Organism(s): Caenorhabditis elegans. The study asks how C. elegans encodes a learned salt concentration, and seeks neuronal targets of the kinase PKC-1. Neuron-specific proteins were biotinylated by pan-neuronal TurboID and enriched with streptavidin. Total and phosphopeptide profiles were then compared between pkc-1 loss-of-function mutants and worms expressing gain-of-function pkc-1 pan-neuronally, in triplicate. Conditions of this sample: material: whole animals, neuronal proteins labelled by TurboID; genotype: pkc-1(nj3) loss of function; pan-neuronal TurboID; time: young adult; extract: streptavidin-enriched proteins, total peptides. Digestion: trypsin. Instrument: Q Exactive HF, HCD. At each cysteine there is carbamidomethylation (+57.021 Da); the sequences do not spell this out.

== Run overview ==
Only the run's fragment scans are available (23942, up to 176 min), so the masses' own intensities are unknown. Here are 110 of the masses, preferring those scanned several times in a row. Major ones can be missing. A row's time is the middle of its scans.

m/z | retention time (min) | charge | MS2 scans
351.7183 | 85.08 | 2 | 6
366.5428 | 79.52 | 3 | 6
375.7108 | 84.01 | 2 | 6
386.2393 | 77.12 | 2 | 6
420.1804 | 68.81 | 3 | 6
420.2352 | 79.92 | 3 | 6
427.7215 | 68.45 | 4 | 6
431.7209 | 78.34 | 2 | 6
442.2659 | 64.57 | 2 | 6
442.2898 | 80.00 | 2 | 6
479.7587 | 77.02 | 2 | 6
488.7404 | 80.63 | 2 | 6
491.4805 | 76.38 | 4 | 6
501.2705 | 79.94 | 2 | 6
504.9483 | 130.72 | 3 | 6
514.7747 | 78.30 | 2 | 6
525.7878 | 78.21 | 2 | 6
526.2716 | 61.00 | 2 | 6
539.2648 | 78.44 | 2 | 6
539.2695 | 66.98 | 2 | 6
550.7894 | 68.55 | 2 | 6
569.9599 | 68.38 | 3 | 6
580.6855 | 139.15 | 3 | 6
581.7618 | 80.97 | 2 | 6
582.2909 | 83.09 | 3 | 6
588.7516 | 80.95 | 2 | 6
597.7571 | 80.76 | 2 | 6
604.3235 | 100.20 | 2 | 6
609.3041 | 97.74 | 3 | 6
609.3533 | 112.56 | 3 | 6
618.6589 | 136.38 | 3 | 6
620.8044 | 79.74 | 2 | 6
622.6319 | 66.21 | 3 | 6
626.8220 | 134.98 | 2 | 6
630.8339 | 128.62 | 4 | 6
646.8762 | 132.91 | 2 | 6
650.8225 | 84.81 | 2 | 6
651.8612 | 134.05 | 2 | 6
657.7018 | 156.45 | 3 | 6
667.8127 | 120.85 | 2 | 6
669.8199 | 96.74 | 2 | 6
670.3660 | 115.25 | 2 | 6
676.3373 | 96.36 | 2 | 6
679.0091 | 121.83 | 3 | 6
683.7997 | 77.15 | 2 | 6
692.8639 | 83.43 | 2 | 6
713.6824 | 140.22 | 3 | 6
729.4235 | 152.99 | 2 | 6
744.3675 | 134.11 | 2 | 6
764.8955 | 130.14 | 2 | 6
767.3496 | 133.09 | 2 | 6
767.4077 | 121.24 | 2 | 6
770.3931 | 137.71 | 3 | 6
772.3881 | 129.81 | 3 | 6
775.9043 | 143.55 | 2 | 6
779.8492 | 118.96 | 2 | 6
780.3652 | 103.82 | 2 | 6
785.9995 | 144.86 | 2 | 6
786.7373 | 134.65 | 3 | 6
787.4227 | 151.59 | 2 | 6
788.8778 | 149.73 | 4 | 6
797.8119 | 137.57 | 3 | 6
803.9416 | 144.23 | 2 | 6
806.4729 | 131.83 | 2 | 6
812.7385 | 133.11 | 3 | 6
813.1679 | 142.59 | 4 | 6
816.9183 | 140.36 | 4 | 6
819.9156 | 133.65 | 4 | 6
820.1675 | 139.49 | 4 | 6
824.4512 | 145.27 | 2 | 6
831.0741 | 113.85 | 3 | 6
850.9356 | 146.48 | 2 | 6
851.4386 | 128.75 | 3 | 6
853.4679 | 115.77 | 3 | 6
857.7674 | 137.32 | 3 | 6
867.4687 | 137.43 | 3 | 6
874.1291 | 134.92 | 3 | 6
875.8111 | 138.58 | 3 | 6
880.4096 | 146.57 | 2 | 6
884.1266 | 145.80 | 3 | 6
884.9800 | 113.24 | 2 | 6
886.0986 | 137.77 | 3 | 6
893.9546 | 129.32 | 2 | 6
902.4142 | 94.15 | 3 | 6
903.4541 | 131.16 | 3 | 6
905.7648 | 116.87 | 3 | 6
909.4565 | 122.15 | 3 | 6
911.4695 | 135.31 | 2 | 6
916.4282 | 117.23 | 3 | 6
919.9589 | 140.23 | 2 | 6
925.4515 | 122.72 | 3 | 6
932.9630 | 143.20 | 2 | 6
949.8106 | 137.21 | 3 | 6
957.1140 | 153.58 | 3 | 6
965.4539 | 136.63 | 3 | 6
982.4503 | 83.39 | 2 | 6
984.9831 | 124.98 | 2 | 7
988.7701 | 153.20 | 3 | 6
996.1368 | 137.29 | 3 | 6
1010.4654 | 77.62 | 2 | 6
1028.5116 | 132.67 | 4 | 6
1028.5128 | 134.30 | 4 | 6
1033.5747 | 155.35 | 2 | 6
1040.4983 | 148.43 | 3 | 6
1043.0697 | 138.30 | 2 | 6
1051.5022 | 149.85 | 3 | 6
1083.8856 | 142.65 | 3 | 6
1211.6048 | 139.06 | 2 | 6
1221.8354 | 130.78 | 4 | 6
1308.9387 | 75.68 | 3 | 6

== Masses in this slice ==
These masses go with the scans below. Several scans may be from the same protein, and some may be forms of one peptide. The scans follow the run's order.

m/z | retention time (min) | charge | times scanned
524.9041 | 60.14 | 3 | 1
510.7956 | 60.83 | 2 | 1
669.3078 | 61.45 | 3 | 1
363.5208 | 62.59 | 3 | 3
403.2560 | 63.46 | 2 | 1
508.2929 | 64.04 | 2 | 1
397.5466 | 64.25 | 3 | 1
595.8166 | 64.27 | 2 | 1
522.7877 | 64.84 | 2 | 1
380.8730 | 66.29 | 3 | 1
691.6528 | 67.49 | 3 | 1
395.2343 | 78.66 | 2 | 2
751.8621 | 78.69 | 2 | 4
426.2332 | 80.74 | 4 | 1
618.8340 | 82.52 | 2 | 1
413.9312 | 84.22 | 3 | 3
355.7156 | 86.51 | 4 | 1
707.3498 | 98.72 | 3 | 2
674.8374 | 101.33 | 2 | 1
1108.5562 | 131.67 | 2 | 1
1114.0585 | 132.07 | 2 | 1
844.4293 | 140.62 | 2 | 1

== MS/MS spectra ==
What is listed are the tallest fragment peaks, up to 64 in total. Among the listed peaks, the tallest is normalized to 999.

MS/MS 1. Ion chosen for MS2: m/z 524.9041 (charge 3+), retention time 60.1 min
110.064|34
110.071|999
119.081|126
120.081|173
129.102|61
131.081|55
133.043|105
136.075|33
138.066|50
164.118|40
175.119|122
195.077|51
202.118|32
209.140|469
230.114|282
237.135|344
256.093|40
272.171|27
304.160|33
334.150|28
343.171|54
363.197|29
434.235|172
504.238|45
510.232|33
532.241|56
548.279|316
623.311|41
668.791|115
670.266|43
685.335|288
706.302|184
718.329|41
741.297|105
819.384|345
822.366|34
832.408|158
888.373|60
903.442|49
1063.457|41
Peaks accounted for: 175.119 y_1, 363.197 y_3, 434.235 y_4, 548.279 y_5, 685.335 y_6, 343.171 y_6^2, 832.408 y_7, 903.442 y_8, 1063.457 y_9, 532.241 y_9^2, 668.791 y_12^2, 718.329 y_13^2, 237.135 b_2, 510.232 b_5, 670.266 b_6, 741.297 b_7, 888.373 b_8, 110.064 b_2-H2O^2, 334.150 b_3-H2O, 209.140 a_2, 110.071 H immonium, 120.081 F immonium, 133.043 C(cam) immonium
Best candidate: HVDSACAFHNASTR
Match confidence: 0.99

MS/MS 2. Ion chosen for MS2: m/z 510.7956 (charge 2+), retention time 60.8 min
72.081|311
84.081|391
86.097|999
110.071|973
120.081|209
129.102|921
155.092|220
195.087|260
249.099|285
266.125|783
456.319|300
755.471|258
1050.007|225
Peaks accounted for: 456.319 y_4, 755.471 y_7, 266.125 b_2, 129.102 y_1-H2O, 249.099 b_2-NH3, 72.081 V immonium, 84.081 K-NH3 immonium, 86.097 L/I immonium, 110.071 H immonium
Best candidate: HQPTTPLVK
Match confidence: 0.90

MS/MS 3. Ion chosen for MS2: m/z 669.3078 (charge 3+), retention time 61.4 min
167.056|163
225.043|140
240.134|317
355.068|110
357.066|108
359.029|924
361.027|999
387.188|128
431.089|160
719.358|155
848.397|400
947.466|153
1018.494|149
Peaks accounted for: 719.358 y_6, 848.397 y_7, 947.466 y_8, 1018.494 y_9, 387.188 b_3, 240.134 b_2-H2O
Best candidate: EKEVEDEEAVEAKDEEK
Match confidence: 0.90

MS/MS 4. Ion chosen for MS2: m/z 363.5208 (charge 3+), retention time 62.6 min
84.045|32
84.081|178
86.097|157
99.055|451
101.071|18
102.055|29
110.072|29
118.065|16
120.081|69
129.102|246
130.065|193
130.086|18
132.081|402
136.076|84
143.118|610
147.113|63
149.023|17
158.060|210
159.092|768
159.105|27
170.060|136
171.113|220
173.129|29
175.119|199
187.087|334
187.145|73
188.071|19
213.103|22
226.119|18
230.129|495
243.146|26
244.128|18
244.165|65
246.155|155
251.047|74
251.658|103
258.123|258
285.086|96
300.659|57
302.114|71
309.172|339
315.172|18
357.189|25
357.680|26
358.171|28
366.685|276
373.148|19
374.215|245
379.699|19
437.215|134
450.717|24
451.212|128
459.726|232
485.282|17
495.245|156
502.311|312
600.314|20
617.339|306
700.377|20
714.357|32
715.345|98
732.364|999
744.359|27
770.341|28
Peaks accounted for: 175.119 y_1, 732.364 y_7, 366.685 y_7^2, 243.146 b_2, 357.189 b_3, 714.357 b_7, 357.680 b_7^2, 358.171 y_3-NH3, 715.345 y_7-NH3, 226.119 b_2-NH3, 84.045 E-H2O immonium, 84.081 K-NH3 immonium, 101.071 Q immonium, 102.055 E immonium
Best candidate: KNNAQSAAER
Match confidence: 0.50
Runners-up: something else, 0.50

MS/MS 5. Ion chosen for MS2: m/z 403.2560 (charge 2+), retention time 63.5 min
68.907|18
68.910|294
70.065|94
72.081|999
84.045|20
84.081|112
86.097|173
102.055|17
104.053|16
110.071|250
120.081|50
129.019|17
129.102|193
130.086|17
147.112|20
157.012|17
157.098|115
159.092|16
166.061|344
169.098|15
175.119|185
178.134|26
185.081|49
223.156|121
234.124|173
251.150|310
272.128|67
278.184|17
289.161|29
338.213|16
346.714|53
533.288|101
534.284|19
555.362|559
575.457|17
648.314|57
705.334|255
Peaks accounted for: 175.119 y_1, 555.362 y_5, 278.184 y_5^2, 346.714 y_6^2, 251.150 b_2, 223.156 a_2, 169.098 internal-PA, 70.065 P immonium, 72.081 V immonium, 86.097 L/I immonium, 110.071 H immonium
Best candidate: IHPALVR
Match confidence: 0.80
Runners-up: something else, 0.20

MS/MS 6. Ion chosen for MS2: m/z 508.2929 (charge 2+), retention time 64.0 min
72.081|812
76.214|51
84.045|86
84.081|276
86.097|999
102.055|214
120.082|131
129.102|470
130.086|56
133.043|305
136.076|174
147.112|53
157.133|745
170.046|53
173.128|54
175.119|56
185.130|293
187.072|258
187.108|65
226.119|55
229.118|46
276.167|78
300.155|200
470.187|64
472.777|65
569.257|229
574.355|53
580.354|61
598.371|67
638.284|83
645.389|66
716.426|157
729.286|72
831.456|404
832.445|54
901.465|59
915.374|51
Peaks accounted for: 147.112 y_1, 574.355 y_5, 645.389 y_6, 716.426 y_7, 831.456 y_8, 472.777 y_9^2, 185.130 b_2, 300.155 b_3, 129.102 y_1-H2O, 130.086 y_1-NH3, 157.133 a_2, 187.072 internal-DA, 229.118 internal-LD, 84.045 E-H2O immonium, 84.081 K-NH3 immonium, 86.097 L/I immonium, 102.055 E immonium
Best candidate: ALDAAGELKK
Match confidence: 0.99

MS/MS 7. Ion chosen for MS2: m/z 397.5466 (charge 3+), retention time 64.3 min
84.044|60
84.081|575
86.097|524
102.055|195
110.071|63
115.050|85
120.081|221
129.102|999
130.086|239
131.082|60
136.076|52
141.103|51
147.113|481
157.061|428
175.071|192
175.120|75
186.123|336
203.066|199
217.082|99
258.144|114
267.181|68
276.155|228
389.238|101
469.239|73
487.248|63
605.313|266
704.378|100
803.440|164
Peaks accounted for: 147.113 y_1, 276.155 y_2, 389.238 y_3, 605.313 y_5, 704.378 y_6, 803.440 y_7, 203.066 b_2, 487.248 b_5, 129.102 y_1-H2O, 130.086 y_1-NH3, 258.144 y_2-H2O, 469.239 b_5-H2O, 175.071 a_2, 186.123 internal-GK, 217.082 internal-SE, 84.044 E-H2O immonium, 84.081 K-NH3 immonium, 86.097 L/I immonium, 102.055 E immonium
Best candidate: SDGKVVSEIEK
Match confidence: 0.99

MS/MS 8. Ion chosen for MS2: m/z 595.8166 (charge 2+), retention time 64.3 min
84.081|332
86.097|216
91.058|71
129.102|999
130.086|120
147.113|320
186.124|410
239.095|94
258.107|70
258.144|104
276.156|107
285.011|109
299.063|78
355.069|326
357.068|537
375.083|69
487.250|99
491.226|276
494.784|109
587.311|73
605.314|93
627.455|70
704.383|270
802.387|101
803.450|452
Same neutral mass as scan 7, at another charge and at about the same time. Recurring here: that scan's b_5, y_1, y_2, y_5, y_6 and y_7.
Peaks accounted for: 147.113 y_1, 276.156 y_2, 605.314 y_5, 704.383 y_6, 803.450 y_7, 494.784 y_9^2, 487.250 b_5, 802.387 b_8, 129.102 y_1-H2O, 130.086 y_1-NH3, 258.144 y_2-H2O, 84.081 K-NH3 immonium, 86.097 L/I immonium
Best candidate: SDGKVVSEIEK
Match confidence: 0.99

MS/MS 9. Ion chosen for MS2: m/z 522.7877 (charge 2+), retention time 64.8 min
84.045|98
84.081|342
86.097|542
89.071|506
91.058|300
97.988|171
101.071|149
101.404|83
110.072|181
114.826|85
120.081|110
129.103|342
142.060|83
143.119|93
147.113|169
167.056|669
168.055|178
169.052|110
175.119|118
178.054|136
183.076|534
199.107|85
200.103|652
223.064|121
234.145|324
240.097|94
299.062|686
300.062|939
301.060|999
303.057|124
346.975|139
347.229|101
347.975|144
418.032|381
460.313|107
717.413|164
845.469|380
Peaks accounted for: 147.113 y_1, 234.145 y_2, 347.229 y_3, 460.313 y_4, 717.413 y_6, 845.469 y_7, 200.103 b_2, 129.103 y_1-H2O, 183.076 b_2-NH3, 84.045 E-H2O immonium, 84.081 K-NH3 immonium, 86.097 L/I immonium, 101.071 Q immonium
Best candidate: AQQEQLLSK
Match confidence: 0.99

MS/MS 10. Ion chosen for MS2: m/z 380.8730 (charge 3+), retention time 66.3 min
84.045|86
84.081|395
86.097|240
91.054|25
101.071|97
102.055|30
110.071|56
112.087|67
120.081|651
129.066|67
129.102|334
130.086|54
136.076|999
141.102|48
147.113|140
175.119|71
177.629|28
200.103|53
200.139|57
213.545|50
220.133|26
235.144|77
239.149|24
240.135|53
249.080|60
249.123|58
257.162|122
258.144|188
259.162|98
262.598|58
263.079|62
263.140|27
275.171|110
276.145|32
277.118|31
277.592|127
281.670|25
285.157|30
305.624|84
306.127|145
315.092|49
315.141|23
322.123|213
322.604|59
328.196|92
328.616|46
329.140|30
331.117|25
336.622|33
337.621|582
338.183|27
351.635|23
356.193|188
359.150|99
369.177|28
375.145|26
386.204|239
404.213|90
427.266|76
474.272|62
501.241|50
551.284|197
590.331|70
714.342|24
Peaks accounted for: 147.113 y_1, 275.171 y_2, 404.213 y_3, 551.284 y_4, 276.145 y_4^2, 714.342 y_5, 427.266 b_5, 590.331 b_6, 129.102 y_1-H2O, 130.086 y_1-NH3, 257.162 y_2-H2O, 258.144 y_2-NH3, 386.204 y_3-H2O, 200.103 internal-GAA, 328.196 internal-KGAA, 84.045 E-H2O immonium, 84.081 K-NH3 immonium, 101.071 Q immonium, 102.055 E immonium, 120.081 F immonium, 136.076 Y immonium
Best candidate: VKGAAYFEQK
Match confidence: 0.99

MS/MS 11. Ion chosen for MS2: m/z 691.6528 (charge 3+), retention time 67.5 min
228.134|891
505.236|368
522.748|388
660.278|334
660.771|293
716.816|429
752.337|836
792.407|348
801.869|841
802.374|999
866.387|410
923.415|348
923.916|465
Peaks accounted for: 505.236 y_4, 522.748 y_9^2, 660.278 y_11^2, 716.816 y_12^2, 752.337 y_13^2, 801.869 y_14^2, 866.387 y_15^2, 923.415 y_16^2, 228.134 b_2, 802.374 y_14^2 M+1, 923.916 y_16^2 M+1
Best candidate: INNEVAICDRPGNDSENR
Match confidence: 0.90

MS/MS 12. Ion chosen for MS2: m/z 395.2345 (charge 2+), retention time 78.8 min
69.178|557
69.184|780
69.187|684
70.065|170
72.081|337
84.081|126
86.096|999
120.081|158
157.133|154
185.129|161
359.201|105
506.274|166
Peaks accounted for: 359.201 y_3, 506.274 y_4, 185.129 b_2, 157.133 a_2, 70.065 P immonium, 72.081 V immonium, 86.096 L/I immonium, 120.081 F immonium
Best candidate: IAVFPSR
Match confidence: 0.98

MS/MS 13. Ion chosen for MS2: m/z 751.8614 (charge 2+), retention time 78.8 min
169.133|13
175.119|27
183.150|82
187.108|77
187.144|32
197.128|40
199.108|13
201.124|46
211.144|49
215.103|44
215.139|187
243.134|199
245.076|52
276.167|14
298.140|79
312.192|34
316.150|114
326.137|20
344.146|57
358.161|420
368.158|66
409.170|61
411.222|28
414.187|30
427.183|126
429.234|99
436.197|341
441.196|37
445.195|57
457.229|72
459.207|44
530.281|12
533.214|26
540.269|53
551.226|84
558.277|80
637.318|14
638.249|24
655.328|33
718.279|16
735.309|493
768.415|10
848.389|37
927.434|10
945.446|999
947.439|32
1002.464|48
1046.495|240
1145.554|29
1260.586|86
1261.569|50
Peaks accounted for: 175.119 y_1, 276.167 y_2, 436.197 y_3, 551.226 y_4, 735.309 y_6, 368.158 y_6^2, 848.389 y_7, 945.446 y_8, 1046.495 y_9, 1145.554 y_10, 1260.586 y_11, 243.134 b_2, 358.161 b_3, 457.229 b_4, 558.277 b_5, 655.328 b_6, 768.415 b_7, 533.214 y_4-H2O, 718.279 y_6-NH3, 927.434 y_8-H2O, 540.269 b_5-H2O, 637.318 b_6-H2O, 215.139 a_2, 429.234 a_4, 530.281 a_5, 183.150 internal-PI-CO, 187.108 internal-DV-CO, 199.108 internal-TP, 201.124 internal-VT, 211.144 internal-PI, 215.103 internal-DV, 245.076 internal-ED, 298.140 internal-DVT-H2O, 312.192 internal-TPI, 316.150 internal-DVT, 326.137 internal-EDV-H2O, 344.146 internal-EDV, 445.195 internal-EDVT
Best candidate: IEDVTPIPSDCTR
Match confidence: 0.99

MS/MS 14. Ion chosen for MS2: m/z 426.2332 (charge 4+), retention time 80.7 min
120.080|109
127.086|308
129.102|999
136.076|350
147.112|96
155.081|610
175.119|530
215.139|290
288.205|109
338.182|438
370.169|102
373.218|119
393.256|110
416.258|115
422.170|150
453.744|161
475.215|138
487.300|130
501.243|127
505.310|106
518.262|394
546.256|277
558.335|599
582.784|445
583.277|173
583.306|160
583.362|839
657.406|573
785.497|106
Peaks accounted for: 175.119 y_1, 288.205 y_2, 416.258 y_3, 487.300 y_4, 558.335 y_5, 657.406 y_6, 785.497 y_7, 393.256 y_7^2, 475.215 b_5, 546.256 b_6, 505.310 y_9-H2O^2, 370.169 b_4-H2O
Best candidate: KGDSSAEELKVAAQLR
Match confidence: 0.99

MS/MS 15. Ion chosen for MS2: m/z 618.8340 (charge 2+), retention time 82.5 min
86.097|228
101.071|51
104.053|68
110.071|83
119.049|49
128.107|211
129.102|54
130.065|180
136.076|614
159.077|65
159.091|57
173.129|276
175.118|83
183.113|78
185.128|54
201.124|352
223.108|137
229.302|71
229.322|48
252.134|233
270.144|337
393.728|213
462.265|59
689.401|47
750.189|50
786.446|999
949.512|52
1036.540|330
Peaks accounted for: 175.118 y_1, 462.265 y_4, 689.401 y_6, 786.446 y_7, 393.728 y_7^2, 949.512 y_8, 1036.540 y_9, 201.124 b_2, 183.113 b_2-H2O, 270.144 b_3-H2O, 173.129 a_2, 86.097 L/I immonium, 136.076 Y immonium
Best candidate: VTSYPNLSTVR
Match confidence: 0.99

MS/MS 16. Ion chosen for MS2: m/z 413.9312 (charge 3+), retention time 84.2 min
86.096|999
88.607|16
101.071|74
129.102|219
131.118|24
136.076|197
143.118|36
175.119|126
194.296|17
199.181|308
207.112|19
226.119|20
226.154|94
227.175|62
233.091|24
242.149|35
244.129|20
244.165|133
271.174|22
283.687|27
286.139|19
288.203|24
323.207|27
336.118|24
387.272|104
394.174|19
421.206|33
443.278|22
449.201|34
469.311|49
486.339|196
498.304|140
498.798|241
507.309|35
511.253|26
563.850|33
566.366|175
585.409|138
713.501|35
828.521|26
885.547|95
Peaks accounted for: 175.119 y_1, 288.203 y_2, 387.272 y_3, 486.339 y_4, 585.409 y_5, 713.501 y_6, 828.521 y_7, 885.547 y_8, 443.278 y_8^2, 507.309 y_9^2, 563.850 y_10^2, 227.175 b_2, 271.174 y_2-NH3, 469.311 y_4-NH3, 498.304 y_9-H2O^2, 498.798 y_9-NH3^2, 199.181 a_2, 242.149 internal-LQ, 244.129 internal-DK, 86.096 L/I immonium, 101.071 Q immonium
Best candidate: LLQGDKVVVLR
Match confidence: 0.99

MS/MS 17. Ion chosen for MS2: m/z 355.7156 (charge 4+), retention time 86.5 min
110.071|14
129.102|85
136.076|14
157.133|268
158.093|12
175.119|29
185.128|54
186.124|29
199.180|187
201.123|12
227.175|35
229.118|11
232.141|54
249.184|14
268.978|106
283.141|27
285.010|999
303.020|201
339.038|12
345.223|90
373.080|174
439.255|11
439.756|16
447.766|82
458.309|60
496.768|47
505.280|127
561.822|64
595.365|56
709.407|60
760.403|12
Peaks accounted for: 175.119 y_1, 232.141 y_2, 345.223 y_3, 458.309 y_4, 595.365 y_5, 709.407 y_6, 447.766 y_8^2, 505.280 y_9^2, 561.822 y_10^2, 185.128 b_2, 158.093 y_1-NH3, 439.255 y_8-NH3^2, 496.768 y_9-NH3^2, 157.133 a_2, 110.071 H immonium
Best candidate: AIIIDGKNHLLGR
Match confidence: 0.99

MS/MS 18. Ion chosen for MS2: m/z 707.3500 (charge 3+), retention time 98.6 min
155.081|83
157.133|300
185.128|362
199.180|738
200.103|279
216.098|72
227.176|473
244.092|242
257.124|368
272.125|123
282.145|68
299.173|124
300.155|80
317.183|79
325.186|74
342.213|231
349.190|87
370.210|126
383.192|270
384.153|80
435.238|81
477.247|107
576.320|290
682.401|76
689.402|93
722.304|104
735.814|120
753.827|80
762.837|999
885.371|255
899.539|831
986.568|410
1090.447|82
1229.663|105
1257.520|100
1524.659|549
Peaks accounted for: 435.238 y_3, 722.304 y_6, 885.371 y_7, 1257.520 y_10, 1524.659 y_13, 762.837 y_13^2, 227.176 b_2, 753.827 y_13-H2O^2, 199.180 a_2, 257.124 internal-AQG, 299.173 internal-QGI, 325.186 internal-GIPG, 370.210 internal-LAQG, 383.192 internal-PGLD
Best candidate: ILAQGIPGLDEQYGDDCKK
Match confidence: 0.90

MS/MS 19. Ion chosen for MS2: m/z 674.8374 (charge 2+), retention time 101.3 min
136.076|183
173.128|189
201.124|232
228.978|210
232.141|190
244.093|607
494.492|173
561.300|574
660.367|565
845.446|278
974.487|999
Peaks accounted for: 232.141 y_2, 561.300 y_5, 660.367 y_6, 845.446 y_8, 974.487 y_9, 244.093 b_3-H2O, 173.128 internal-SI-CO, 201.124 internal-SI
Best candidate: SSSIENAVESIGR
Match confidence: 0.90

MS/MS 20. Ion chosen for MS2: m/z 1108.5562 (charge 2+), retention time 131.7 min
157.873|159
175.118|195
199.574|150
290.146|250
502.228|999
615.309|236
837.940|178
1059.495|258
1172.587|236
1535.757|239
Peaks accounted for: 175.118 y_1, 290.146 y_2, 502.228 y_4, 615.309 y_5, 1059.495 y_9, 1172.587 y_10, 1535.757 y_13
Best candidate: VEGPNALYTVLCGQVLPDDR
Match confidence: 0.90

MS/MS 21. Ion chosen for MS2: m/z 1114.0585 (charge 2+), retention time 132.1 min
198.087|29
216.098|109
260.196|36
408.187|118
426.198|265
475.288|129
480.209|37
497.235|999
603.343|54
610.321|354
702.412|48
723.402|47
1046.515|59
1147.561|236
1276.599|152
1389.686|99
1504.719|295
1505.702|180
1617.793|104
Peaks accounted for: 260.196 y_2, 475.288 y_4, 603.343 y_5, 702.412 y_6, 1046.515 y_9, 1147.561 y_10, 1276.599 y_11, 1389.686 y_12, 1504.719 y_13, 1617.793 y_14, 426.198 b_4, 497.235 b_5, 610.321 b_6, 723.402 b_7, 408.187 b_4-H2O, 480.209 b_5-NH3, 198.087 internal-SQ-H2O, 216.098 internal-SQ
Best candidate: (-17.03)-QVSQALIDLETNDDVQSQLK
Match confidence: 0.99

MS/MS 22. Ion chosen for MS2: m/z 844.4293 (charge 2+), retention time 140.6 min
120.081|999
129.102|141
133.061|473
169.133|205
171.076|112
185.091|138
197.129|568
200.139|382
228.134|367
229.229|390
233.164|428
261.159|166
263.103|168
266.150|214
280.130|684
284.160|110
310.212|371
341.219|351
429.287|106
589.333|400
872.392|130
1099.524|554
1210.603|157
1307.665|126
Peaks accounted for: 133.061 y_1, 280.130 y_2, 589.333 y_5, 228.134 b_2, 341.219 b_3, 872.392 b_8, 1099.524 b_10, 263.103 y_2-NH3, 200.139 a_2, 169.133 internal-PV-CO, 197.129 internal-PV, 233.164 internal-LF-CO, 261.159 internal-LF, 310.212 internal-LPV, 120.081 F immonium
Best candidate: NLLASEEDNLPVLFN
Match confidence: 0.90

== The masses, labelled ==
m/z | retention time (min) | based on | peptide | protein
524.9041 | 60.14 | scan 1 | HVDSACAFHNASTR | alh-13
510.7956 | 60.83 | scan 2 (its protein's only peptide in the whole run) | HQPTTPLVK | pmr-1 (rests on one peptide)
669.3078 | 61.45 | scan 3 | EKEVEDEEAVEAKDEEK | hsp-90
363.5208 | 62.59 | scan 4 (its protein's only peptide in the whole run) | KNNAQSAAER (uncertain) | srv-5, if the peptide is right (rests on one peptide)
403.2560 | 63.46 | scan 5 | IHPALVR (uncertain) | rps-7, if the peptide is right
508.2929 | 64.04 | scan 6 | ALDAAGELKK | alh-13
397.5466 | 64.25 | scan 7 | SDGKVVSEIEK | rps-7
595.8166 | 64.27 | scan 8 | SDGKVVSEIEK | rps-7
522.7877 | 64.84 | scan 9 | AQQEQLLSK | clic-1
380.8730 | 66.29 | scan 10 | VKGAAYFEQK | rpl-13A
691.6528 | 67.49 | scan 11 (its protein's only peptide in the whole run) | INNEVAICDRPGNDSENR | gex-2 (rests on one peptide)
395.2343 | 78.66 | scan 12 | IAVFPSR | vha-14
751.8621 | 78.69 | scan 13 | IEDVTPIPSDCTR | rps-14
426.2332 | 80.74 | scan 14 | KGDSSAEELKVAAQLR | rpl-13
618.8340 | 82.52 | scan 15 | VTSYPNLSTVR | tag-18
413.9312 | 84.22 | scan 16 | LLQGDKVVVLR | rpl-13A
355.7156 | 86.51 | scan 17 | AIIIDGKNHLLGR | rpl-13A
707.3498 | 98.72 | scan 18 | ILAQGIPGLDEQYGDDCKK | copb-1
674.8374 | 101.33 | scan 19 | SSSIENAVESIGR | idhb-1
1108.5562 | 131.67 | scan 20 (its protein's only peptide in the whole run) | VEGPNALYTVLCGQVLPDDR | tag-225 (rests on one peptide)
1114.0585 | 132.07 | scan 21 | (-17.03)-QVSQALIDLETNDDVQSQLK | rps-7
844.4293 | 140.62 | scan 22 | NLLASEEDNLPVLFN | vha-14

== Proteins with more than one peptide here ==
- Scans 1 and 6: 2 peptides of Probable delta-1-pyrroline-5-carboxylate synthase (alh-13, P54889). These scans cover residues 709-722 and 790-799 of its 802 residues.
- Scans 7, 8 and 21: 2 peptides of Small ribosomal subunit protein eS7 (rps-7, Q23312). These scans cover residues 11-41 of its 194 residues. Scan 5 may belong here too.
- Scans 10, 16 and 17: 3 peptides of Large ribosomal subunit protein uL13 (rpl-13A, Q27389). These scans cover residues 7-19, 28-38 and 162-171 of its 202 residues.
- Scans 12 and 22: 2 peptides of V-type proton ATPase subunit D (vha-14, P34462). These scans cover residues 9-15 and 243-257 of its 257 residues.